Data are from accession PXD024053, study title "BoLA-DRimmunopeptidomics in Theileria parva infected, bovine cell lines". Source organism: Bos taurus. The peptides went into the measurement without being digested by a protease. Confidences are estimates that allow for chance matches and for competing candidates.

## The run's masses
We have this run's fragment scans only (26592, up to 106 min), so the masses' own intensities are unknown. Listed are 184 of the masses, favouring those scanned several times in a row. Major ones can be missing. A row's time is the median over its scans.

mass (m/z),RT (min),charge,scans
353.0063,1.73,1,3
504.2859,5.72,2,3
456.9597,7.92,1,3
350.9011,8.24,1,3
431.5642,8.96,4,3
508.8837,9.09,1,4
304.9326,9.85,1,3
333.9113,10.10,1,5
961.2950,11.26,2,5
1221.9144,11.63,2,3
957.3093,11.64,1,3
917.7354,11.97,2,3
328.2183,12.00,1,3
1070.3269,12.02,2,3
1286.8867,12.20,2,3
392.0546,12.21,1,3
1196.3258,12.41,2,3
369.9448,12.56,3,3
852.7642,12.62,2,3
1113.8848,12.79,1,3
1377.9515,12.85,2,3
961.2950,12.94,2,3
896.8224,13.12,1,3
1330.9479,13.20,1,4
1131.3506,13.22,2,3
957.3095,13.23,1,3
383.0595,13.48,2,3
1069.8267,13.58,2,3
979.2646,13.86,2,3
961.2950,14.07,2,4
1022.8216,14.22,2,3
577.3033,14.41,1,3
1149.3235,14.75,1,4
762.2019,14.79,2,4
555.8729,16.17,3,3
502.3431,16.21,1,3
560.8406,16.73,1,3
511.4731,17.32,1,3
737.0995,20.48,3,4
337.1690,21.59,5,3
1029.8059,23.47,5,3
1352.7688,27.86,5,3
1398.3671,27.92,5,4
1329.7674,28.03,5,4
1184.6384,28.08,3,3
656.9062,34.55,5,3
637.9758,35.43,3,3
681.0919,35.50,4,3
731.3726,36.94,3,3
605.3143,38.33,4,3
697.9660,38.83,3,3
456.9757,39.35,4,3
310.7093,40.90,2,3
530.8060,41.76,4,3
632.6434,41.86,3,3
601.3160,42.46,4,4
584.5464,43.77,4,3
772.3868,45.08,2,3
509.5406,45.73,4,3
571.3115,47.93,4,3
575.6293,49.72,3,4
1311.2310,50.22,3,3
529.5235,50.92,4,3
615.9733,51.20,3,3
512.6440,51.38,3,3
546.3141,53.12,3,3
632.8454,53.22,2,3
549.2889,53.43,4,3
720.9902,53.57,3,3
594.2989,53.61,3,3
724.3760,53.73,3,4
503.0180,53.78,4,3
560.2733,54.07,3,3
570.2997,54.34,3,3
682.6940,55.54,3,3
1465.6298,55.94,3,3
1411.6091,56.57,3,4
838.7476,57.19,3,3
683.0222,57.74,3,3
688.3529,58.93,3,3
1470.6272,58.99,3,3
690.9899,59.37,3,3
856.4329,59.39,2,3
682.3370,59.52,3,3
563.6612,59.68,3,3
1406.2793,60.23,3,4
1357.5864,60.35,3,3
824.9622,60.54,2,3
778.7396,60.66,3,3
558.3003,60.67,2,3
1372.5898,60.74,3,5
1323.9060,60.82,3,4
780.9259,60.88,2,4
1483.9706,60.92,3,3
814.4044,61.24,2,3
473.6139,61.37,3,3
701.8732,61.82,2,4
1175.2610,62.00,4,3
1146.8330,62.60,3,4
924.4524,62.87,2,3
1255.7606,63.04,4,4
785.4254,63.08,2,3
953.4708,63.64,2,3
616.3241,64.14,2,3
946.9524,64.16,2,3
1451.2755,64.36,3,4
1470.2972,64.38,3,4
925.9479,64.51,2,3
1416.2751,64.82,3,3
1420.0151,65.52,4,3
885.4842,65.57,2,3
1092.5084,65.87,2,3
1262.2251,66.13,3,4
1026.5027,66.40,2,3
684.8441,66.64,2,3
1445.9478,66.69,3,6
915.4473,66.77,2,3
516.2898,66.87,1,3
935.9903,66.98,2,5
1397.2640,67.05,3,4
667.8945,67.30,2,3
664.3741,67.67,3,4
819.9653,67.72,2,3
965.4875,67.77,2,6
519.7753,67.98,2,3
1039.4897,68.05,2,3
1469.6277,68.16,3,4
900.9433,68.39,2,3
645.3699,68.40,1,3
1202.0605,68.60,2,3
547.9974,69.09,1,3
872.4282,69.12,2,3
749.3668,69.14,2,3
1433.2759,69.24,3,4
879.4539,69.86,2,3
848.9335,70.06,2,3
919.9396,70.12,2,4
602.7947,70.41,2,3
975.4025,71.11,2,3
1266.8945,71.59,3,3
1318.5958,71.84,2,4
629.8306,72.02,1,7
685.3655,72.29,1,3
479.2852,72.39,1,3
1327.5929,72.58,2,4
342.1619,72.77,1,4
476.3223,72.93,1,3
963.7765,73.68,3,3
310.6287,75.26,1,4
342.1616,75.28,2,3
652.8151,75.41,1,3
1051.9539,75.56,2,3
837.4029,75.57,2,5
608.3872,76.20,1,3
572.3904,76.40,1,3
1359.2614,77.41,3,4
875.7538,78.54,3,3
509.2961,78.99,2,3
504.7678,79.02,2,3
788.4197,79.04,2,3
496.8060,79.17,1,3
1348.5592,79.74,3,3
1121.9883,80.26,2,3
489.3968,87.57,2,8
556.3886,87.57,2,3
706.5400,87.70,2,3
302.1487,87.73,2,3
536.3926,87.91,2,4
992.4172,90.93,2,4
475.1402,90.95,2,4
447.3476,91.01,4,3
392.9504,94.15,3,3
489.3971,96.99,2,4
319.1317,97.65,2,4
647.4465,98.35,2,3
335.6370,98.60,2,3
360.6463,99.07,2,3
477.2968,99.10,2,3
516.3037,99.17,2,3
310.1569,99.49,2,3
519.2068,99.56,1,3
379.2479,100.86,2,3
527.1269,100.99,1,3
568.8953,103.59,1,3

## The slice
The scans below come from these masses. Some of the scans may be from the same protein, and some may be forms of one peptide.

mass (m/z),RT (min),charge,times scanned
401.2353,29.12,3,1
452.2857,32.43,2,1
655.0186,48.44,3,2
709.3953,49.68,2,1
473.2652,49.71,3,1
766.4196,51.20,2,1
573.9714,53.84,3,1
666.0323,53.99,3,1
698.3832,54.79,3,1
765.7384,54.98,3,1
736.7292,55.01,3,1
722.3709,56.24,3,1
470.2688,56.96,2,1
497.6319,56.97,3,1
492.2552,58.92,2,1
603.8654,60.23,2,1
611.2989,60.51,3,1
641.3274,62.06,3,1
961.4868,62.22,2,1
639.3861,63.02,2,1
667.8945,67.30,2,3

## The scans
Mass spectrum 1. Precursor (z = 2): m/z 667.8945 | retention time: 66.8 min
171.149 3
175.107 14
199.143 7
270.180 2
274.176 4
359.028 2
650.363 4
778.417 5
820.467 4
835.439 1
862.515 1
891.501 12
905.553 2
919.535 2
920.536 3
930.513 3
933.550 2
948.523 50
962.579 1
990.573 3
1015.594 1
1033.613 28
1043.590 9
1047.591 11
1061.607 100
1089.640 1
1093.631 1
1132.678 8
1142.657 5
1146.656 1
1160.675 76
Best candidate: GALGTLHQLGIVVG
Confidence: 99%
Protein: Solute carrier family 2, facilitated glucose transporter member 1 (SLC2A1, P27674)
Fragment ions:
171.149 3 int. VV-CO
175.107 14 y2
199.143 7 int. VV
270.180 2 int. GIV
274.176 4 y3
359.028 2 ?
650.363 4 b7
778.417 5 b8
820.467 4 ?
835.439 1 ?
862.515 1 ?
891.501 12 b9
905.553 2 ?
919.535 2 ?
920.536 3 ?
930.513 3 b10-H2O
933.550 2 ?
948.523 50 b10
962.579 1 ?
990.573 3 ?
1015.594 1 ?
1033.613 28 a11
1043.590 9 b11-H2O
1047.591 11 ?
1061.607 100 b11
1089.640 1 ?
1093.631 1 y11
1132.678 8 a12
1142.657 5 b12-H2O
1146.656 1 ?
1160.675 76 b12

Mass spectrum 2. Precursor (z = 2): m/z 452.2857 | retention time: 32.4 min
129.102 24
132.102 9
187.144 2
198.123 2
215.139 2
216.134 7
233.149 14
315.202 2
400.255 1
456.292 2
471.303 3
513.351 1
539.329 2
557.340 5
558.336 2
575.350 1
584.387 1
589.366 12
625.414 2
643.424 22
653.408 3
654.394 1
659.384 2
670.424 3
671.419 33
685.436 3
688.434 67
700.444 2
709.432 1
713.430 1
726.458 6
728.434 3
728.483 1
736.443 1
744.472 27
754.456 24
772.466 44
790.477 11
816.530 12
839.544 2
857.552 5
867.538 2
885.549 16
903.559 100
Best candidate: SKVRSLTL
Confidence: 98%
Protein: Arf-GAP with coiled-coil, ANK repeat and PH domain-containing protein 1 (ACAP1, A5PK26)
Fragment ions:
129.102 24 ?
132.102 9 y1
187.144 2 ?
198.123 2 b2-H2O
215.139 2 y2-H2O
216.134 7 b2
233.149 14 y2
315.202 2 b3
400.255 1 y7-NH3++
456.292 2 int. VRSL
471.303 3 b4
513.351 1 ?
539.329 2 ?
557.340 5 ?
558.336 2 b5
575.350 1 ?
584.387 1 ?
589.366 12 y5
625.414 2 ?
643.424 22 a6
653.408 3 b6-H2O
654.394 1 b6-NH3
659.384 2 ?
670.424 3 y6-H2O
671.419 33 b6
685.436 3 ?
688.434 67 y6
700.444 2 ?
709.432 1 ?
713.430 1 ?
726.458 6 ?
728.434 3 ?
728.483 1 ?
736.443 1 ?
744.472 27 a7
754.456 24 b7-H2O
772.466 44 b7
790.477 11 ?
816.530 12 y7
839.544 2 ?
857.552 5 ?
867.538 2 ?
885.549 16 ?
903.559 100 parent

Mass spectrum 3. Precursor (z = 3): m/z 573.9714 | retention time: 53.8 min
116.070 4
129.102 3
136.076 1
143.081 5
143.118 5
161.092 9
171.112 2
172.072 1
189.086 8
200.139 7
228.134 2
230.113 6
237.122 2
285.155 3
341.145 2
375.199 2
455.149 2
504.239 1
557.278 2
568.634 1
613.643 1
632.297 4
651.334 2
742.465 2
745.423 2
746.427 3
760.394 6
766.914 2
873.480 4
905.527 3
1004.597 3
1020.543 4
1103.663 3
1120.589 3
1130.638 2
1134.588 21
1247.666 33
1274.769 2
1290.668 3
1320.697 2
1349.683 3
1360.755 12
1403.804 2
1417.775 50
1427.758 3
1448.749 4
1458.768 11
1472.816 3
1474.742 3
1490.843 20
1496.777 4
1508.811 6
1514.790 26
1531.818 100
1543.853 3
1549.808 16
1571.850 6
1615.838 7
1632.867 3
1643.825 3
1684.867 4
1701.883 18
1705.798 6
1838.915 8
Best candidate: STNGLINFIKQEREA
Confidence: 99%
Protein: Glucose-6-phosphate isomerase (GPI, Q3ZBD7)
Fragment ions:
116.070 4 ?
129.102 3 ?
136.076 1 ?
143.081 5 ?
143.118 5 int. GL-CO
161.092 9 a2
171.112 2 int. GL
172.072 1 int. NG
189.086 8 b2
200.139 7 int. IN-CO
228.134 2 int. IN
230.113 6 ?
237.122 2 ?
285.155 3 int. NGL
341.145 2 ?
375.199 2 y3
455.149 2 ?
504.239 1 y4
557.278 2 ?
568.634 1 ?
613.643 1 ?
632.297 4 y5
651.334 2 ?
742.465 2 ?
745.423 2 ?
746.427 3 ?
760.394 6 y6
766.914 2 ?
873.480 4 y7
905.527 3 ?
1004.597 3 ?
1020.543 4 y8
1103.663 3 ?
1120.589 3 ?
1130.638 2 ?
1134.588 21 y9
1247.666 33 y10
1274.769 2 ?
1290.668 3 ?
1320.697 2 ?
1349.683 3 ?
1360.755 12 y11
1403.804 2 ?
1417.775 50 y12
1427.758 3 ?
1448.749 4 ?
1458.768 11 ?
1472.816 3 ?
1474.742 3 ?
1490.843 20 ?
1496.777 4 ?
1508.811 6 ?
1514.790 26 y13-NH3
1531.818 100 y13
1543.853 3 ?
1549.808 16 ?
1571.850 6 ?
1615.838 7 y14-NH3
1632.867 3 y14
1643.825 3 ?
1684.867 4 ?
1701.883 18 ?
1705.798 6 ?
1838.915 8 ?

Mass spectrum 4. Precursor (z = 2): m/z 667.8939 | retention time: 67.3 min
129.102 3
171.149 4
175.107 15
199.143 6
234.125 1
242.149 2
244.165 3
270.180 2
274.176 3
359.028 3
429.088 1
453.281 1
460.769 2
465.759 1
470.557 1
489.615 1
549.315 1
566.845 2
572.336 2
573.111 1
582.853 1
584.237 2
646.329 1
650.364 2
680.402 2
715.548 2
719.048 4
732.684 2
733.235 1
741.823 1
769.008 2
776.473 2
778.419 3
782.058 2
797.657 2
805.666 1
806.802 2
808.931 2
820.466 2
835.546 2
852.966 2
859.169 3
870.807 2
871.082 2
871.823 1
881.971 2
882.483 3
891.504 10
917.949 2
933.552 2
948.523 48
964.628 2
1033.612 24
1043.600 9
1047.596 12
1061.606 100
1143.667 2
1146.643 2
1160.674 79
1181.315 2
Same precursor as scan 1. Shared peaks include scan 1's b7, b8, b9, b10, b11, b12, y2 and y3.
Best candidate: GALGTLHQLGIVVG
Confidence: 99%
Protein: Solute carrier family 2, facilitated glucose transporter member 1 (SLC2A1, P27674)
Fragment ions:
129.102 3 ?
171.149 4 int. VV-CO
175.107 15 y2
199.143 6 int. VV
234.125 1 ?
242.149 2 b3
244.165 3 ?
270.180 2 int. GIV
274.176 3 y3
359.028 3 ?
429.088 1 ?
453.281 1 ?
460.769 2 ?
465.759 1 b10-H2O++
470.557 1 ?
489.615 1 ?
549.315 1 ?
566.845 2 ?
572.336 2 ?
573.111 1 ?
582.853 1 ?
584.237 2 ?
646.329 1 ?
650.364 2 b7
680.402 2 ?
715.548 2 ?
719.048 4 ?
732.684 2 ?
733.235 1 ?
741.823 1 ?
769.008 2 ?
776.473 2 ?
778.419 3 b8
782.058 2 ?
797.657 2 ?
805.666 1 ?
806.802 2 ?
808.931 2 ?
820.466 2 ?
835.546 2 ?
852.966 2 ?
859.169 3 ?
870.807 2 ?
871.082 2 ?
871.823 1 ?
881.971 2 ?
882.483 3 ?
891.504 10 b9
917.949 2 ?
933.552 2 ?
948.523 48 b10
964.628 2 ?
1033.612 24 a11
1043.600 9 b11-H2O
1047.596 12 ?
1061.606 100 b11
1143.667 2 ?
1146.643 2 ?
1160.674 79 b12
1181.315 2 ?

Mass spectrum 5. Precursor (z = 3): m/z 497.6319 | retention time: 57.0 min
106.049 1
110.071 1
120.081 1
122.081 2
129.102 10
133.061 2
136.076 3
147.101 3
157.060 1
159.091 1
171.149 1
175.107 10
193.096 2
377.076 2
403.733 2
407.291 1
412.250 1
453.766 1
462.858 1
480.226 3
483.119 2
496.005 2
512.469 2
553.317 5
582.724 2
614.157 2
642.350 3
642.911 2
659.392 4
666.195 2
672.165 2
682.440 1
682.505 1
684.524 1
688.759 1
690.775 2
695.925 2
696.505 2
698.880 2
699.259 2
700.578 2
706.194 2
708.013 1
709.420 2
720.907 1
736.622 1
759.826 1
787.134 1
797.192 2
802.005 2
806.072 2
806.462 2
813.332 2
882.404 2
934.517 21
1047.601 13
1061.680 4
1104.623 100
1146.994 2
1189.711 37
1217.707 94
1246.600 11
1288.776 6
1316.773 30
Against scan 1, the neutral mass is about 156.10 Da heavier. The peaks in common include scan 1's y2. Moved by the same mass: scan 1's b7 to 806.462 (b8 here), b8 to 934.517 (b9 here), b9 to 1047.601 (b10 here), b10 to 1104.623 (b11 here), b11 to 1217.707 (b12 here).
Best candidate: RGALGTLHQLGIVVG
Confidence: 90%
Protein: Solute carrier family 2, facilitated glucose transporter member 1 (SLC2A1, P27674)
Fragment ions:
106.049 1 ?
110.071 1 H immonium
120.081 1 ?
122.081 2 ?
129.102 10 ?
133.061 2 ?
136.076 3 ?
147.101 3 ?
157.060 1 ?
159.091 1 ?
171.149 1 ?
175.107 10 y2
193.096 2 ?
377.076 2 ?
403.733 2 b8++
407.291 1 ?
412.250 1 ?
453.766 1 ?
462.858 1 ?
480.226 3 ?
483.119 2 ?
496.005 2 ?
512.469 2 ?
553.317 5 ?
582.724 2 ?
614.157 2 ?
642.350 3 ?
642.911 2 ?
659.392 4 ?
666.195 2 ?
672.165 2 ?
682.440 1 ?
682.505 1 ?
684.524 1 ?
688.759 1 ?
690.775 2 ?
695.925 2 ?
696.505 2 ?
698.880 2 ?
699.259 2 ?
700.578 2 ?
706.194 2 ?
708.013 1 ?
709.420 2 ?
720.907 1 ?
736.622 1 ?
759.826 1 ?
787.134 1 ?
797.192 2 ?
802.005 2 ?
806.072 2 ?
806.462 2 b8
813.332 2 ?
882.404 2 ?
934.517 21 b9
1047.601 13 b10
1061.680 4 ?
1104.623 100 b11
1146.994 2 ?
1189.711 37 a12
1217.707 94 b12
1246.600 11 ?
1288.776 6 a13
1316.773 30 b13

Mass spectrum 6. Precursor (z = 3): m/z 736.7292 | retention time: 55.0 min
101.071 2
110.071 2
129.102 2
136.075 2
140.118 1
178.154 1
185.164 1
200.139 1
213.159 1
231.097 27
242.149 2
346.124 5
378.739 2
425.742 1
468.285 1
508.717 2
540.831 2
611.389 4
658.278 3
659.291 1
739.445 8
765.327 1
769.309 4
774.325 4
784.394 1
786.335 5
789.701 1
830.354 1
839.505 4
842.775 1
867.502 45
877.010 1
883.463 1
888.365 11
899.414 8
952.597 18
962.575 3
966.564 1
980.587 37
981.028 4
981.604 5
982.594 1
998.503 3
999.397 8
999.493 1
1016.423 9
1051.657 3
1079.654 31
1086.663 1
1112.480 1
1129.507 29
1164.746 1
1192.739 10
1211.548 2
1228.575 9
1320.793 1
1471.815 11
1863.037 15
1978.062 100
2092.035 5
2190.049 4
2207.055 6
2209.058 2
Best candidate: LDRIIQQIVIQNDKGQDPD
Confidence: 99%
Protein: Disheveled-associated activator of morphogenesis 1 (DAAM1, A0A3Q1MPI7)
Fragment ions:
101.071 2 Q immonium
110.071 2 ?
129.102 2 ?
136.075 2 ?
140.118 1 ?
178.154 1 ?
185.164 1 int. IV-CO
200.139 1 ?
213.159 1 int. IV
231.097 27 y2
242.149 2 int. IQ
346.124 5 y3
378.739 2 ?
425.742 1 b7-NH3++
468.285 1 ?
508.717 2 y9++
540.831 2 ?
611.389 4 b5
658.278 3 ?
659.291 1 y6
739.445 8 b6
765.327 1 ?
769.309 4 ?
774.325 4 y7
784.394 1 ?
786.335 5 ?
789.701 1 ?
830.354 1 ?
839.505 4 a7
842.775 1 ?
867.502 45 b7
877.010 1 ?
883.463 1 ?
888.365 11 y8
899.414 8 ?
952.597 18 ?
962.575 3 b8-H2O
966.564 1 ?
980.587 37 b8
981.028 4 b17-NH3++
981.604 5 ?
982.594 1 ?
998.503 3 ?
999.397 8 y9-NH3
999.493 1 ?
1016.423 9 y9
1051.657 3 a9
1079.654 31 b9
1086.663 1 ?
1112.480 1 y10-NH3
1129.507 29 y10
1164.746 1 a10
1192.739 10 b10
1211.548 2 y11-NH3
1228.575 9 y11
1320.793 1 b11
1471.815 11 ?
1863.037 15 b16
1978.062 100 b17
2092.035 5 ?
2190.049 4 ?
2207.055 6 ?
2209.058 2 ?

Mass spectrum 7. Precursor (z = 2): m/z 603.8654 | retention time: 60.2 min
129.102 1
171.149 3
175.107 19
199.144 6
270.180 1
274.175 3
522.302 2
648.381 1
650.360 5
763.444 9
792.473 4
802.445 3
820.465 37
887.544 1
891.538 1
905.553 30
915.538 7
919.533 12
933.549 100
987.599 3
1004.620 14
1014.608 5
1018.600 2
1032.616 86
Against scan 4, the neutral mass is about 128.06 Da lighter. Shared peaks include scan 4's y2 and y3. Moved by the same mass: scan 4's b7 to 522.302 (b5 here), b8 to 650.360 (b6 here), b9 to 763.444 (b7 here), b10 to 820.465 (b8 here), b11 to 933.549 (b9 here).
Best candidate: LGTLHQLGIVVG
Confidence: 98%
Protein: Solute carrier family 2, facilitated glucose transporter member 1 (SLC2A1, P27674)
Fragment ions:
129.102 1 ?
171.149 3 int. VV-CO
175.107 19 y2
199.144 6 int. VV
270.180 1 int. GIV
274.175 3 y3
522.302 2 b5
648.381 1 ?
650.360 5 b6
763.444 9 b7
792.473 4 a8
802.445 3 ?
820.465 37 b8
887.544 1 ?
891.538 1 ?
905.553 30 a9
915.538 7 b9-H2O
919.533 12 ?
933.549 100 b9
987.599 3 ?
1004.620 14 a10
1014.608 5 b10-H2O
1018.600 2 y10-H2O
1032.616 86 b10

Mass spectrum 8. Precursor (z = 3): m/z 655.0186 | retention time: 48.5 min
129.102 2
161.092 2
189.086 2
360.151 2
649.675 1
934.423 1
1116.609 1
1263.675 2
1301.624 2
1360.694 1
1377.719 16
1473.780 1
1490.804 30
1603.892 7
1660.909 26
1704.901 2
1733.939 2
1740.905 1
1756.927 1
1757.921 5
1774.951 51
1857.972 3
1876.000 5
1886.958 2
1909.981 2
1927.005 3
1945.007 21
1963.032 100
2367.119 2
Compared with scan 3, the neutral mass is about 243.14 Da heavier. Recurring here: scan 3's b2. Shifted by that mass: that scan's y7 to 1116.609 (y9 here), y8 to 1263.675 (y10 here), y9 to 1377.719 (y11 here), y10 to 1490.804 (y12 here), y11 to 1603.892 (y13 here).
Best candidate: STNGLINFIKQEREARS
Confidence: 99%
Protein: Glucose-6-phosphate isomerase (GPI, Q3ZBD7)
Fragment ions:
129.102 2 ?
161.092 2 a2
189.086 2 b2
360.151 2 b4
649.675 1 ?
934.423 1 ?
1116.609 1 y9
1263.675 2 y10
1301.624 2 ?
1360.694 1 y11-NH3
1377.719 16 y11
1473.780 1 y12-NH3
1490.804 30 y12
1603.892 7 y13
1660.909 26 y14
1704.901 2 ?
1733.939 2 ?
1740.905 1 ?
1756.927 1 y15-H2O
1757.921 5 y15-NH3
1774.951 51 y15
1857.972 3 b16
1876.000 5 y16
1886.958 2 ?
1909.981 2 ?
1927.005 3 ?
1945.007 21 ?
1963.032 100 parent
2367.119 2 ?

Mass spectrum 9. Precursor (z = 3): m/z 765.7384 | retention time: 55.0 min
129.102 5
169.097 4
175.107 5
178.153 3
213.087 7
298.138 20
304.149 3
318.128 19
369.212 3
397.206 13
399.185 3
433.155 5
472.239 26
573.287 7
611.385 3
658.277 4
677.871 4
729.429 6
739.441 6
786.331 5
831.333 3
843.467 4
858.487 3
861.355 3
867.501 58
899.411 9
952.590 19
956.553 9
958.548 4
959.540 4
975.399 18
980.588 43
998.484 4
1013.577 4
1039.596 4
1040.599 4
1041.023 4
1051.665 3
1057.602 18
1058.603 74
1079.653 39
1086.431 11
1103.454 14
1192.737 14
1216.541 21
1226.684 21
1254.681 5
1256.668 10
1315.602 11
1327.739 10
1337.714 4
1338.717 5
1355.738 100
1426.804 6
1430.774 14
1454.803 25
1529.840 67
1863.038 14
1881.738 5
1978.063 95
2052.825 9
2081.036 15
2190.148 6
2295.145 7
Compared with scan 6, this peptide measures about 87.03 Da heavier. Recurring here: that scan's b5, b6, b7, b8, b9, b10, b16 and b17. Shifted by that mass: scan 6's y2 to 318.128 (y3 here), y3 to 433.155 (y4 here), y7 to 861.355 (y8 here), y8 to 975.399 (y9 here), y9 to 1103.454 (y10 here).
Best candidate: LDRIIQQIVIQNDKGQDPDS
Confidence: 99%
Protein: Disheveled-associated activator of morphogenesis 1 (DAAM1, A0A3Q1MPI7)
Fragment ions:
129.102 5 ?
169.097 4 ?
175.107 5 ?
178.153 3 ?
213.087 7 ?
298.138 20 ?
304.149 3 ?
318.128 19 y3
369.212 3 ?
397.206 13 ?
399.185 3 ?
433.155 5 y4
472.239 26 ?
573.287 7 ?
611.385 3 b5
658.277 4 ?
677.871 4 ?
729.429 6 ?
739.441 6 b6
786.331 5 ?
831.333 3 ?
843.467 4 ?
858.487 3 ?
861.355 3 y8
867.501 58 b7
899.411 9 ?
952.590 19 a8
956.553 9 ?
958.548 4 ?
959.540 4 ?
975.399 18 y9
980.588 43 b8
998.484 4 ?
1013.577 4 ?
1039.596 4 ?
1040.599 4 ?
1041.023 4 ?
1051.665 3 a9
1057.602 18 ?
1058.603 74 ?
1079.653 39 b9
1086.431 11 y10-NH3
1103.454 14 y10
1192.737 14 b10
1216.541 21 y11
1226.684 21 ?
1254.681 5 ?
1256.668 10 ?
1315.602 11 y12
1327.739 10 ?
1337.714 4 ?
1338.717 5 ?
1355.738 100 ?
1426.804 6 ?
1430.774 14 ?
1454.803 25 ?
1529.840 67 ?
1863.038 14 b16
1881.738 5 ?
1978.063 95 b17
2052.825 9 ?
2081.036 15 ?
2190.148 6 b19
2295.145 7 ?

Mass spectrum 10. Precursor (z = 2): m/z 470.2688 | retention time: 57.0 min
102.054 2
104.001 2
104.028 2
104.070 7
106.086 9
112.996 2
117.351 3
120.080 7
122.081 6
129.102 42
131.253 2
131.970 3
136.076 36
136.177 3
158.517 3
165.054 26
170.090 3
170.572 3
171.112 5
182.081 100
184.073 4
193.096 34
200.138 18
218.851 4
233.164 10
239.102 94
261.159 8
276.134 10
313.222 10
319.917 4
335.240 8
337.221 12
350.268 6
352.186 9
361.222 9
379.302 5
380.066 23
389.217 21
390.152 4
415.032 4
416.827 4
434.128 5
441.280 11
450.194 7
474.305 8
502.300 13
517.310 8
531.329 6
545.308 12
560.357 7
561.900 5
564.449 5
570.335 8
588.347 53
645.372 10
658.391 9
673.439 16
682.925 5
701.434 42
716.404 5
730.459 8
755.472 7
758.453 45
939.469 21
Best candidate: AKIGAFLGY
Confidence: 95%
Protein: Interferon alpha-inducible protein 6 (IFI6, Q6IED8)
Fragment ions:
102.054 2 ?
104.001 2 ?
104.028 2 ?
104.070 7 ?
106.086 9 ?
112.996 2 ?
117.351 3 ?
120.080 7 F immonium
122.081 6 ?
129.102 42 ?
131.253 2 ?
131.970 3 ?
136.076 36 Y immonium
136.177 3 ?
158.517 3 ?
165.054 26 ?
170.090 3 ?
170.572 3 ?
171.112 5 int. IG
182.081 100 y1
184.073 4 ?
193.096 34 ?
200.138 18 b2
218.851 4 ?
233.164 10 int. FL-CO
239.102 94 y2
261.159 8 int. FL
276.134 10 int. GAF
313.222 10 b3
319.917 4 ?
335.240 8 ?
337.221 12 ?
350.268 6 ?
352.186 9 y3
361.222 9 ?
379.302 5 ?
380.066 23 ?
389.217 21 int. IGAF
390.152 4 ?
415.032 4 ?
416.827 4 ?
434.128 5 ?
441.280 11 b5
450.194 7 ?
474.305 8 ?
502.300 13 ?
517.310 8 ?
531.329 6 ?
545.308 12 ?
560.357 7 a6
561.900 5 ?
564.449 5 ?
570.335 8 b6-H2O
588.347 53 b6
645.372 10 ?
658.391 9 ?
673.439 16 a7
682.925 5 ?
701.434 42 b7
716.404 5 ?
730.459 8 a8
755.472 7 ?
758.453 45 b8
939.469 21 ?

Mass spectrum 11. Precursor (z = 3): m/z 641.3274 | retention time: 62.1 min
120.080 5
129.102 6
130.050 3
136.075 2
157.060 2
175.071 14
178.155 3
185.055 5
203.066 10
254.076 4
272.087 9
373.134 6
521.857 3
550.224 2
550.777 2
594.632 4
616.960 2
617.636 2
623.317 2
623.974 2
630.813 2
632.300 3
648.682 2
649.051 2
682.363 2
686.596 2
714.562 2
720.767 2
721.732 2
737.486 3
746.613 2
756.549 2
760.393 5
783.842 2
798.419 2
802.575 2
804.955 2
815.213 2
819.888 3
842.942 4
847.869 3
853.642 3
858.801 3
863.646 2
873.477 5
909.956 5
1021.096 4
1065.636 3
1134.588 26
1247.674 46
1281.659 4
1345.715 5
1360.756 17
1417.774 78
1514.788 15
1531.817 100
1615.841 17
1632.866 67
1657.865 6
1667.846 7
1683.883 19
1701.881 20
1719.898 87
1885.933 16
Against scan 3, the neutral mass is about 202.07 Da heavier. The peaks in common include scan 3's y6, y7, y9, y10, y11, y12, y13 and y14.
Best candidate: DSSTNGLINFIKQEREA
Confidence: 99%
Protein: Glucose-6-phosphate isomerase (GPI, Q3ZBD7)
Fragment ions:
120.080 5 F immonium
129.102 6 ?
130.050 3 ?
136.075 2 ?
157.060 2 ?
175.071 14 a2
178.155 3 ?
185.055 5 b2-H2O
203.066 10 b2
254.076 4 ?
272.087 9 b3-H2O
373.134 6 b4-H2O
521.857 3 ?
550.224 2 ?
550.777 2 ?
594.632 4 ?
616.960 2 ?
617.636 2 ?
623.317 2 ?
623.974 2 ?
630.813 2 ?
632.300 3 y5
648.682 2 ?
649.051 2 ?
682.363 2 ?
686.596 2 ?
714.562 2 ?
720.767 2 ?
721.732 2 ?
737.486 3 ?
746.613 2 ?
756.549 2 ?
760.393 5 y6
783.842 2 ?
798.419 2 ?
802.575 2 ?
804.955 2 ?
815.213 2 ?
819.888 3 ?
842.942 4 ?
847.869 3 ?
853.642 3 ?
858.801 3 ?
863.646 2 ?
873.477 5 y7
909.956 5 ?
1021.096 4 ?
1065.636 3 ?
1134.588 26 y9
1247.674 46 y10
1281.659 4 ?
1345.715 5 ?
1360.756 17 y11
1417.774 78 y12
1514.788 15 y13-NH3
1531.817 100 y13
1615.841 17 y14-NH3
1632.866 67 y14
1657.865 6 ?
1667.846 7 ?
1683.883 19 ?
1701.881 20 y15-H2O
1719.898 87 y15
1885.933 16 ?

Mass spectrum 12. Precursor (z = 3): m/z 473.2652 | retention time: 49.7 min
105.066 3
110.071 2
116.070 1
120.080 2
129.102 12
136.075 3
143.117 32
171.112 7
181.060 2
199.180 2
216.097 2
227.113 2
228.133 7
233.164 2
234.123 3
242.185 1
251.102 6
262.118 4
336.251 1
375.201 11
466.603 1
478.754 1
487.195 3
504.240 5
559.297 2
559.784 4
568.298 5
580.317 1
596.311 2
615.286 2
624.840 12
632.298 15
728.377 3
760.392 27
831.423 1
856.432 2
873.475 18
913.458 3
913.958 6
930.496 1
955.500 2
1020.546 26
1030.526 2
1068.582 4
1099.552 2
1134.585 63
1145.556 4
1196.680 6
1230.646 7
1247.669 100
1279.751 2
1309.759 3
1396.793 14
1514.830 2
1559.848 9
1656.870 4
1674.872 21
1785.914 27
Against scan 3, the neutral mass is about 302.12 Da lighter. Shared peaks include scan 3's y3, y4, y5, y6, y7, y8, y9 and y10.
Best candidate: GLINFIKQEREA
Confidence: 99%
Protein: Glucose-6-phosphate isomerase (GPI, Q3ZBD7)
Fragment ions:
105.066 3 ?
110.071 2 ?
116.070 1 ?
120.080 2 F immonium
129.102 12 ?
136.075 3 ?
143.117 32 a2
171.112 7 b2
181.060 2 ?
199.180 2 ?
216.097 2 ?
227.113 2 ?
228.133 7 int. IN
233.164 2 ?
234.123 3 int. NF-CO
242.185 1 int. IK
251.102 6 ?
262.118 4 int. NF
336.251 1 ?
375.201 11 y3
466.603 1 ?
478.754 1 ?
487.195 3 ?
504.240 5 y4
559.297 2 ?
559.784 4 ?
568.298 5 ?
580.317 1 ?
596.311 2 ?
615.286 2 ?
624.840 12 ?
632.298 15 y5
728.377 3 ?
760.392 27 y6
831.423 1 ?
856.432 2 ?
873.475 18 y7
913.458 3 ?
913.958 6 ?
930.496 1 ?
955.500 2 ?
1020.546 26 y8
1030.526 2 ?
1068.582 4 ?
1099.552 2 ?
1134.585 63 y9
1145.556 4 ?
1196.680 6 ?
1230.646 7 y10-NH3
1247.669 100 y10
1279.751 2 ?
1309.759 3 ?
1396.793 14 ?
1514.830 2 ?
1559.848 9 ?
1656.870 4 ?
1674.872 21 ?
1785.914 27 ?

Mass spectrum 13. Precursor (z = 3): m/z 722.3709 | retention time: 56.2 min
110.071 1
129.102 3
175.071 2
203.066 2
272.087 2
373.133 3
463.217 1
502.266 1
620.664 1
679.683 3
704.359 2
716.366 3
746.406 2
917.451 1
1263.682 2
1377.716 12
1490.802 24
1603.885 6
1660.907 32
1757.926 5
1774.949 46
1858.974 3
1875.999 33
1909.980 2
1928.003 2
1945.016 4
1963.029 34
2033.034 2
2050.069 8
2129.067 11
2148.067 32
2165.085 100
Relative to scan 8, the neutral mass is about 202.06 Da heavier. The peaks in common include that scan's y10, y11, y12, y13, y14, y15 and y16.
Best candidate: DSSTNGLINFIKQEREARS
Confidence: 99%
Protein: Glucose-6-phosphate isomerase (GPI, Q3ZBD7)
Fragment ions:
110.071 1 ?
129.102 3 ?
175.071 2 a2
203.066 2 b2
272.087 2 b3-H2O
373.133 3 b4-H2O
463.217 1 ?
502.266 1 y8++
620.664 1 ?
679.683 3 ?
704.359 2 ?
716.366 3 parent-H2O+++
746.406 2 ?
917.451 1 ?
1263.682 2 y10
1377.716 12 y11
1490.802 24 y12
1603.885 6 y13
1660.907 32 y14
1757.926 5 y15-NH3
1774.949 46 y15
1858.974 3 y16-NH3
1875.999 33 y16
1909.980 2 ?
1928.003 2 ?
1945.016 4 y17-H2O
1963.029 34 y17
2033.034 2 y18-NH3
2050.069 8 y18
2129.067 11 ?
2148.067 32 ?
2165.085 100 parent

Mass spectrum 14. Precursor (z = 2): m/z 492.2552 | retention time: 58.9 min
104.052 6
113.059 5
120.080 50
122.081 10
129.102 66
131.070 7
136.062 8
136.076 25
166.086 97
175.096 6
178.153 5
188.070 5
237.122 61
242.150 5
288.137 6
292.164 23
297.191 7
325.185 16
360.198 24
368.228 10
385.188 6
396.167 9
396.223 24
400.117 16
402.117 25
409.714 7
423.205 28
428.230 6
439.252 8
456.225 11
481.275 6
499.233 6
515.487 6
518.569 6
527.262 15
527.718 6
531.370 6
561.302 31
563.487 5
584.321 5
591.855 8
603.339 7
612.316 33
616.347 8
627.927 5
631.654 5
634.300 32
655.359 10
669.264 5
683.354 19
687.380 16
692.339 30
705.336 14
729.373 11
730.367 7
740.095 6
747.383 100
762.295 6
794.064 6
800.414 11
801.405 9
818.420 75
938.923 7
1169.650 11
Best candidate: YKMPGGLAF
Confidence: 85%
Protein: Forkhead box B1 (FOXB1, E1B7H0)
Fragment ions:
104.052 6 M immonium
113.059 5 ?
120.080 50 F immonium
122.081 10 ?
129.102 66 ?
131.070 7 ?
136.062 8 ?
136.076 25 Y immonium
166.086 97 y1
175.096 6 ?
178.153 5 ?
188.070 5 ?
237.122 61 y2
242.150 5 int. GLA
288.137 6 ?
292.164 23 b2
297.191 7 ?
325.185 16 int. PGGL
360.198 24 ?
368.228 10 ?
385.188 6 ?
396.167 9 ?
396.223 24 int. PGGLA
400.117 16 ?
402.117 25 ?
409.714 7 b8++
423.205 28 b3
428.230 6 ?
439.252 8 ?
456.225 11 ?
481.275 6 ?
499.233 6 ?
515.487 6 ?
518.569 6 ?
527.262 15 ?
527.718 6 ?
531.370 6 ?
561.302 31 y6
563.487 5 ?
584.321 5 ?
591.855 8 ?
603.339 7 ?
612.316 33 ?
616.347 8 ?
627.927 5 ?
631.654 5 ?
634.300 32 b6
655.359 10 ?
669.264 5 ?
683.354 19 ?
687.380 16 ?
692.339 30 y7
705.336 14 ?
729.373 11 b7-H2O
730.367 7 ?
740.095 6 ?
747.383 100 b7
762.295 6 ?
794.064 6 ?
800.414 11 b8-H2O
801.405 9 ?
818.420 75 b8
938.923 7 ?
1169.650 11 ?

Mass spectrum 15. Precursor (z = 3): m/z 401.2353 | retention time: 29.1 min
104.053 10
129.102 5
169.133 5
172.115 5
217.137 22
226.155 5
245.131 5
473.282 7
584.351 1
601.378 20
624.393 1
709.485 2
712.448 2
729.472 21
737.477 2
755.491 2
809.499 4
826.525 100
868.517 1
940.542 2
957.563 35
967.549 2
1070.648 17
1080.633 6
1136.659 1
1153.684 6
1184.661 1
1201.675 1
Best candidate: MLMPKKNRIA
Confidence: 99%
Protein: Small ribosomal subunit protein eS10 (RPS10, Q3T0F4)
Fragment ions:
104.053 10 M immonium
129.102 5 ?
169.133 5 ?
172.115 5 ?
217.137 22 a2
226.155 5 int. PK
245.131 5 b2
473.282 7 y4
584.351 1 y5-NH3
601.378 20 y5
624.393 1 int. PKKNR
709.485 2 ?
712.448 2 y6-NH3
729.472 21 y6
737.477 2 int. PKKNRI
755.491 2 ?
809.499 4 y7-NH3
826.525 100 y7
868.517 1 ?
940.542 2 y8-NH3
957.563 35 y8
967.549 2 ?
1070.648 17 y9
1080.633 6 ?
1136.659 1 ?
1153.684 6 ?
1184.661 1 ?
1201.675 1 ?

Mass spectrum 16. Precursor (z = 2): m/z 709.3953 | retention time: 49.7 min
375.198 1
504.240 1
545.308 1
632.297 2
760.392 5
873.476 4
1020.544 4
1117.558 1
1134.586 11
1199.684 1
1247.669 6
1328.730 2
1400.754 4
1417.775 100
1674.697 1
The same neutral mass as scan 12, in a different charge state and at about the same time. Recurring here: that scan's y3, y4, y5, y6, y7, y8, y9 and y10.
Best candidate: GLINFIKQEREA
Confidence: 99%
Protein: Glucose-6-phosphate isomerase (GPI, Q3ZBD7)
Fragment ions:
375.198 1 y3
504.240 1 y4
545.308 1 b5
632.297 2 y5
760.392 5 y6
873.476 4 y7
1020.544 4 y8
1117.558 1 y9-NH3
1134.586 11 y9
1199.684 1 b10
1247.669 6 y10
1328.730 2 b11
1400.754 4 ?
1417.775 100 parent
1674.697 1 ?

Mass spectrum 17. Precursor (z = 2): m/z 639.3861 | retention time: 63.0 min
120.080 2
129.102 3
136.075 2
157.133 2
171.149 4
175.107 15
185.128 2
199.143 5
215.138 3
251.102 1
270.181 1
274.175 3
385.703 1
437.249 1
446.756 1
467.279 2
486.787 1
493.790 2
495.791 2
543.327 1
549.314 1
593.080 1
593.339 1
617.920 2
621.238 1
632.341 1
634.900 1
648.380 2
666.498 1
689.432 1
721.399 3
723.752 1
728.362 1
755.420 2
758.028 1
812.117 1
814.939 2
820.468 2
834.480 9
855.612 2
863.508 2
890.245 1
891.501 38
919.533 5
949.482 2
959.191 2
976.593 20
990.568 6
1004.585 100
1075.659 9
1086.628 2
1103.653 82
Relative to scan 4, the neutral mass is about 57.02 Da lighter. The peaks in common include that scan's y2 and y3. Moved by the same mass: scan 4's b3 to 185.128 (b2 here), b7 to 593.339 (b6 here), b8 to 721.399 (b7 here), b9 to 834.480 (b8 here), b10 to 891.501 (b9 here).
Best candidate: ALGTLHQLGIVVG
Confidence: 99%
Protein: Solute carrier family 2, facilitated glucose transporter member 1 (SLC2A1, P27674)
Fragment ions:
120.080 2 ?
129.102 3 ?
136.075 2 ?
157.133 2 a2
171.149 4 int. VV-CO
175.107 15 y2
185.128 2 b2
199.143 5 int. VV
215.138 3 int. TL
251.102 1 ?
270.181 1 int. GIV
274.175 3 y3
385.703 1 ?
437.249 1 b9-H2O++
446.756 1 ?
467.279 2 ?
486.787 1 ?
493.790 2 b10-H2O++
495.791 2 ?
543.327 1 b11-H2O++
549.314 1 ?
593.080 1 ?
593.339 1 b6
617.920 2 ?
621.238 1 ?
632.341 1 ?
634.900 1 ?
648.380 2 ?
666.498 1 ?
689.432 1 ?
721.399 3 b7
723.752 1 ?
728.362 1 ?
755.420 2 ?
758.028 1 ?
812.117 1 ?
814.939 2 ?
820.468 2 ?
834.480 9 b8
855.612 2 ?
863.508 2 a9
890.245 1 ?
891.501 38 b9
919.533 5 ?
949.482 2 ?
959.191 2 ?
976.593 20 a10
990.568 6 ?
1004.585 100 b10
1075.659 9 a11
1086.628 2 b11-NH3
1103.653 82 b11

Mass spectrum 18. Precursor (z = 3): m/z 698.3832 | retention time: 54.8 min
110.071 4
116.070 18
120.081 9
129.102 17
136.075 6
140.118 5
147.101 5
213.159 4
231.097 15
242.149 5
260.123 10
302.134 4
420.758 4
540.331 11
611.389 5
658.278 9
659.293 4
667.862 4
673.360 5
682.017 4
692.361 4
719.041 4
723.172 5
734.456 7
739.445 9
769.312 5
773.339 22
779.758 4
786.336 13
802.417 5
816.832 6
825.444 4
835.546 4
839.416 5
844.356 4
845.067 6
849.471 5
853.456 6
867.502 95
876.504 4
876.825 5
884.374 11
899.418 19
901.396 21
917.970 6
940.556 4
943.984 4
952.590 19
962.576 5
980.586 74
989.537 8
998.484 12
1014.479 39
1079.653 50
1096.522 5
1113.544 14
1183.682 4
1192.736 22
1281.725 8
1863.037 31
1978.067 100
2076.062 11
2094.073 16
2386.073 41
Against scan 6, the neutral mass is about 115.04 Da lighter. Shared peaks include that scan's b5, b6, b7, b8, b9, b10, b16 and b17. Shifted by that mass: scan 6's y7 to 659.293 (y6 here), y8 to 773.339 (y7 here), y9 to 901.396 (y8 here), y10 to 1014.479 (y9 here), y11 to 1113.544 (y10 here).
Best candidate: LDRIIQQIVIQNDKGQDP
Confidence: 99%
Protein: Disheveled-associated activator of morphogenesis 1 (DAAM1, A0A3Q1MPI7)
Fragment ions:
110.071 4 ?
116.070 18 y1
120.081 9 ?
129.102 17 ?
136.075 6 ?
140.118 5 ?
147.101 5 ?
213.159 4 int. IV
231.097 15 y2
242.149 5 int. IQ
260.123 10 ?
302.134 4 ?
420.758 4 ?
540.331 11 b9++
611.389 5 b5
658.278 9 ?
659.293 4 y6
667.862 4 ?
673.360 5 ?
682.017 4 ?
692.361 4 ?
719.041 4 ?
723.172 5 ?
734.456 7 ?
739.445 9 b6
769.312 5 ?
773.339 22 y7
779.758 4 ?
786.336 13 ?
802.417 5 ?
816.832 6 ?
825.444 4 ?
835.546 4 ?
839.416 5 ?
844.356 4 ?
845.067 6 ?
849.471 5 ?
853.456 6 ?
867.502 95 b7
876.504 4 ?
876.825 5 ?
884.374 11 y8-NH3
899.418 19 ?
901.396 21 y8
917.970 6 ?
940.556 4 ?
943.984 4 ?
952.590 19 a8
962.576 5 b8-H2O
980.586 74 b8
989.537 8 b17++
998.484 12 ?
1014.479 39 y9
1079.653 50 b9
1096.522 5 y10-NH3
1113.544 14 y10
1183.682 4 ?
1192.736 22 b10
1281.725 8 ?
1863.037 31 b16
1978.067 100 b17
2076.062 11 ?
2094.073 16 ?
2386.073 41 ?

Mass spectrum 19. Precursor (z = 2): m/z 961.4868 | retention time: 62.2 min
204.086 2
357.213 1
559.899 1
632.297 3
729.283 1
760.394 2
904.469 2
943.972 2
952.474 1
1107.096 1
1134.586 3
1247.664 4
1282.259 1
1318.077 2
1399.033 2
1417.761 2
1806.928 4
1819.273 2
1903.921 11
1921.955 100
The same neutral mass as scan 11, in a different charge state and at about the same time. Recurring here: scan 11's y5, y6, y9, y10 and y12.
Best candidate: DSSTNGLINFIKQEREA
Confidence: 90%
Protein: Glucose-6-phosphate isomerase (GPI, Q3ZBD7)
Fragment ions:
204.086 2 ?
357.213 1 ?
559.899 1 ?
632.297 3 y5
729.283 1 ?
760.394 2 y6
904.469 2 ?
943.972 2 ?
952.474 1 parent-H2O++
1107.096 1 ?
1134.586 3 y9
1247.664 4 y10
1282.259 1 ?
1318.077 2 ?
1399.033 2 ?
1417.761 2 y12
1806.928 4 y16
1819.273 2 ?
1903.921 11 ?
1921.955 100 parent

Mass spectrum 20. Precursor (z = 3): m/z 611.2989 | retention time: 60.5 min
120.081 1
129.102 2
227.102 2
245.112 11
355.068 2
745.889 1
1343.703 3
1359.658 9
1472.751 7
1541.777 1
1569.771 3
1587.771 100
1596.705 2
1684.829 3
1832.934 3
Best candidate: unassigned

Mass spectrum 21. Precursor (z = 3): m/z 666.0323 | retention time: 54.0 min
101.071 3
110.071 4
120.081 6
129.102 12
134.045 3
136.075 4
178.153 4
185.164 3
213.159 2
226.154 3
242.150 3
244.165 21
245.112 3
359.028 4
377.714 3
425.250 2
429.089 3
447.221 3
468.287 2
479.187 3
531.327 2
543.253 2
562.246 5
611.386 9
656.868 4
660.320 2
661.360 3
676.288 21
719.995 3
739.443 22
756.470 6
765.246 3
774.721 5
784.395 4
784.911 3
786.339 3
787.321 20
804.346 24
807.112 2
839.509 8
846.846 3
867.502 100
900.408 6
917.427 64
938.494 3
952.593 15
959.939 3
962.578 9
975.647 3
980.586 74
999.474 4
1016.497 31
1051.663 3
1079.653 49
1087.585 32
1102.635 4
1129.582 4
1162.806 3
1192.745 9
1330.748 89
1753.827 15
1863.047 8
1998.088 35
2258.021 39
Compared with scan 18, this peptide measures about 97.05 Da lighter. Shared peaks include scan 18's b5, b6, b7, b8, b9, b10 and b16. Moved by the same mass: scan 18's y2 to 134.045 (y1 here), y6 to 562.246 (y5 here), y7 to 676.288 (y6 here), y8 to 804.346 (y7 here), y9 to 917.427 (y8 here).
Best candidate: LDRIIQQIVIQNDKGQD
Confidence: 99%
Protein: Disheveled-associated activator of morphogenesis 1 (DAAM1, A0A3Q1MPI7)
Fragment ions:
101.071 3 Q immonium
110.071 4 ?
120.081 6 ?
129.102 12 ?
134.045 3 y1
136.075 4 ?
178.153 4 ?
185.164 3 int. IV-CO
213.159 2 int. IV
226.154 3 ?
242.150 3 int. IQ
244.165 21 ?
245.112 3 ?
359.028 4 ?
377.714 3 ?
425.250 2 b7-H2O++
429.089 3 ?
447.221 3 y4
468.287 2 ?
479.187 3 ?
531.327 2 b9-H2O++
543.253 2 ?
562.246 5 y5
611.386 9 b5
656.868 4 ?
660.320 2 ?
661.360 3 ?
676.288 21 y6
719.995 3 ?
739.443 22 b6
756.470 6 ?
765.246 3 ?
774.721 5 ?
784.395 4 ?
784.911 3 ?
786.339 3 y7-H2O
787.321 20 y7-NH3
804.346 24 y7
807.112 2 ?
839.509 8 a7
846.846 3 ?
867.502 100 b7
900.408 6 y8-NH3
917.427 64 y8
938.494 3 ?
952.593 15 a8
959.939 3 ?
962.578 9 b8-H2O
975.647 3 ?
980.586 74 b8
999.474 4 y9-NH3
1016.497 31 y9
1051.663 3 a9
1079.653 49 b9
1087.585 32 ?
1102.635 4 ?
1129.582 4 y10
1162.806 3 ?
1192.745 9 b10
1330.748 89 ?
1753.827 15 ?
1863.047 8 b16
1998.088 35 ?
2258.021 39 ?

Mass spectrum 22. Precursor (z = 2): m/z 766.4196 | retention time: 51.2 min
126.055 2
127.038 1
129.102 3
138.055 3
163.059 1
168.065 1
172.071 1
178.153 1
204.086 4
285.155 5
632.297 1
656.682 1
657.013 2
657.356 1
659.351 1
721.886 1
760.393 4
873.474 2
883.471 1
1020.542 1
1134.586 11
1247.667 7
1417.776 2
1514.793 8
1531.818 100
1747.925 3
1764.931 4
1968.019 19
Relative to scan 16, the neutral mass is about 114.05 Da heavier. Recurring here: that scan's y5, y6, y7, y8, y9 and y10. Moved by the same mass: scan 16's b5 to 659.351 (b6 here).
Best candidate: NGLINFIKQEREA
Confidence: 99%
Protein: Glucose-6-phosphate isomerase (GPI, Q3ZBD7)
Fragment ions:
126.055 2 ?
127.038 1 ?
129.102 3 ?
138.055 3 ?
163.059 1 ?
168.065 1 ?
172.071 1 b2
178.153 1 ?
204.086 4 ?
285.155 5 b3
632.297 1 y5
656.682 1 ?
657.013 2 ?
657.356 1 ?
659.351 1 b6
721.886 1 b12++
760.393 4 y6
873.474 2 y7
883.471 1 ?
1020.542 1 y8
1134.586 11 y9
1247.667 7 y10
1417.776 2 y12
1514.793 8 ?
1531.818 100 parent
1747.925 3 ?
1764.931 4 ?
1968.019 19 ?

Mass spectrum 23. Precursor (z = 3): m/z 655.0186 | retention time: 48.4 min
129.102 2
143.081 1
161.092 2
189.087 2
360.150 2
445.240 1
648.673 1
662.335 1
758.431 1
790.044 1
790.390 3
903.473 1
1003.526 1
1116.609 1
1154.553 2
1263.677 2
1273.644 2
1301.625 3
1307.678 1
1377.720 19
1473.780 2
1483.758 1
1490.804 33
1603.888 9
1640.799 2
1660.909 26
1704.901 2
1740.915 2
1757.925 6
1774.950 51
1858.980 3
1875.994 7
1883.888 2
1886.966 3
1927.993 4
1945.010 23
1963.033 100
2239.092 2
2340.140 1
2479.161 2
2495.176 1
Same precursor as scan 8 and at about the same time. The peaks in common include that scan's y9, y10, y11, y12, y13, y14, y15 and y16.
Best candidate: STNGLINFIKQEREARS
Confidence: 99%
Protein: Glucose-6-phosphate isomerase (GPI, Q3ZBD7)
Fragment ions:
129.102 2 ?
143.081 1 ?
161.092 2 a2
189.087 2 b2
360.150 2 b4
445.240 1 ?
648.673 1 ?
662.335 1 ?
758.431 1 ?
790.044 1 ?
790.390 3 ?
903.473 1 ?
1003.526 1 y8
1116.609 1 y9
1154.553 2 ?
1263.677 2 y10
1273.644 2 ?
1301.625 3 ?
1307.678 1 ?
1377.720 19 y11
1473.780 2 y12-NH3
1483.758 1 ?
1490.804 33 y12
1603.888 9 y13
1640.799 2 ?
1660.909 26 y14
1704.901 2 ?
1740.915 2 ?
1757.925 6 y15-NH3
1774.950 51 y15
1858.980 3 y16-NH3
1875.994 7 y16
1883.888 2 ?
1886.966 3 ?
1927.993 4 ?
1945.010 23 ?
1963.033 100 parent
2239.092 2 ?
2340.140 1 ?
2479.161 2 ?
2495.176 1 ?

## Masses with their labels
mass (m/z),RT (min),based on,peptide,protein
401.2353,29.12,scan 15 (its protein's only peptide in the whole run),MLMPKKNRIA,RPS10 (rests on one peptide)
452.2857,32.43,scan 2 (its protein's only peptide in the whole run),SKVRSLTL,ACAP1 (rests on one peptide)
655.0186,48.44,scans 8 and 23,STNGLINFIKQEREARS,GPI
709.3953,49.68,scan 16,GLINFIKQEREA,GPI
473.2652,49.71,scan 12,GLINFIKQEREA,GPI
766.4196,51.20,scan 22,NGLINFIKQEREA,GPI
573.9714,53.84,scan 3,STNGLINFIKQEREA,GPI
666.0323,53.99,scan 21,LDRIIQQIVIQNDKGQD,DAAM1
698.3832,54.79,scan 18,LDRIIQQIVIQNDKGQDP,DAAM1
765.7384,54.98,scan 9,LDRIIQQIVIQNDKGQDPDS,DAAM1
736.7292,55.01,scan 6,LDRIIQQIVIQNDKGQDPD,DAAM1
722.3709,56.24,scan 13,DSSTNGLINFIKQEREARS,GPI
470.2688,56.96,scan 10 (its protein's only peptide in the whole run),AKIGAFLGY,IFI6 (rests on one peptide)
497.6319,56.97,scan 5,RGALGTLHQLGIVVG,SLC2A1
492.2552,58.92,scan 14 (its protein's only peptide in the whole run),YKMPGGLAF,FOXB1 (rests on one peptide)
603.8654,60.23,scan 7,LGTLHQLGIVVG,SLC2A1
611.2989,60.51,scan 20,unknown,-
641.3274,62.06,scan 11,DSSTNGLINFIKQEREA,GPI
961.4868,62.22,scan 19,DSSTNGLINFIKQEREA,GPI
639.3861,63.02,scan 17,ALGTLHQLGIVVG,SLC2A1
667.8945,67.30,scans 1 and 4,GALGTLHQLGIVVG,SLC2A1

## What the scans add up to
- Scans 1, 4, 5, 7 and 17: 4 peptides of Solute carrier family 2, facilitated glucose transporter member 1 (SLC2A1, P27674). These scans cover residues 153-167 of its 492 residues.
- Scans 3, 8, 11, 12, 13, 16, 19, 22 and 23: 6 peptides of Glucose-6-phosphate isomerase (GPI, Q3ZBD7). These scans cover residues 539-557 of its 557 residues.
- Scans 6, 9, 18 and 21: 4 peptides of Disheveled-associated activator of morphogenesis 1 (DAAM1, A0A3Q1MPI7). These scans cover residues 441-460 of its 1104 residues.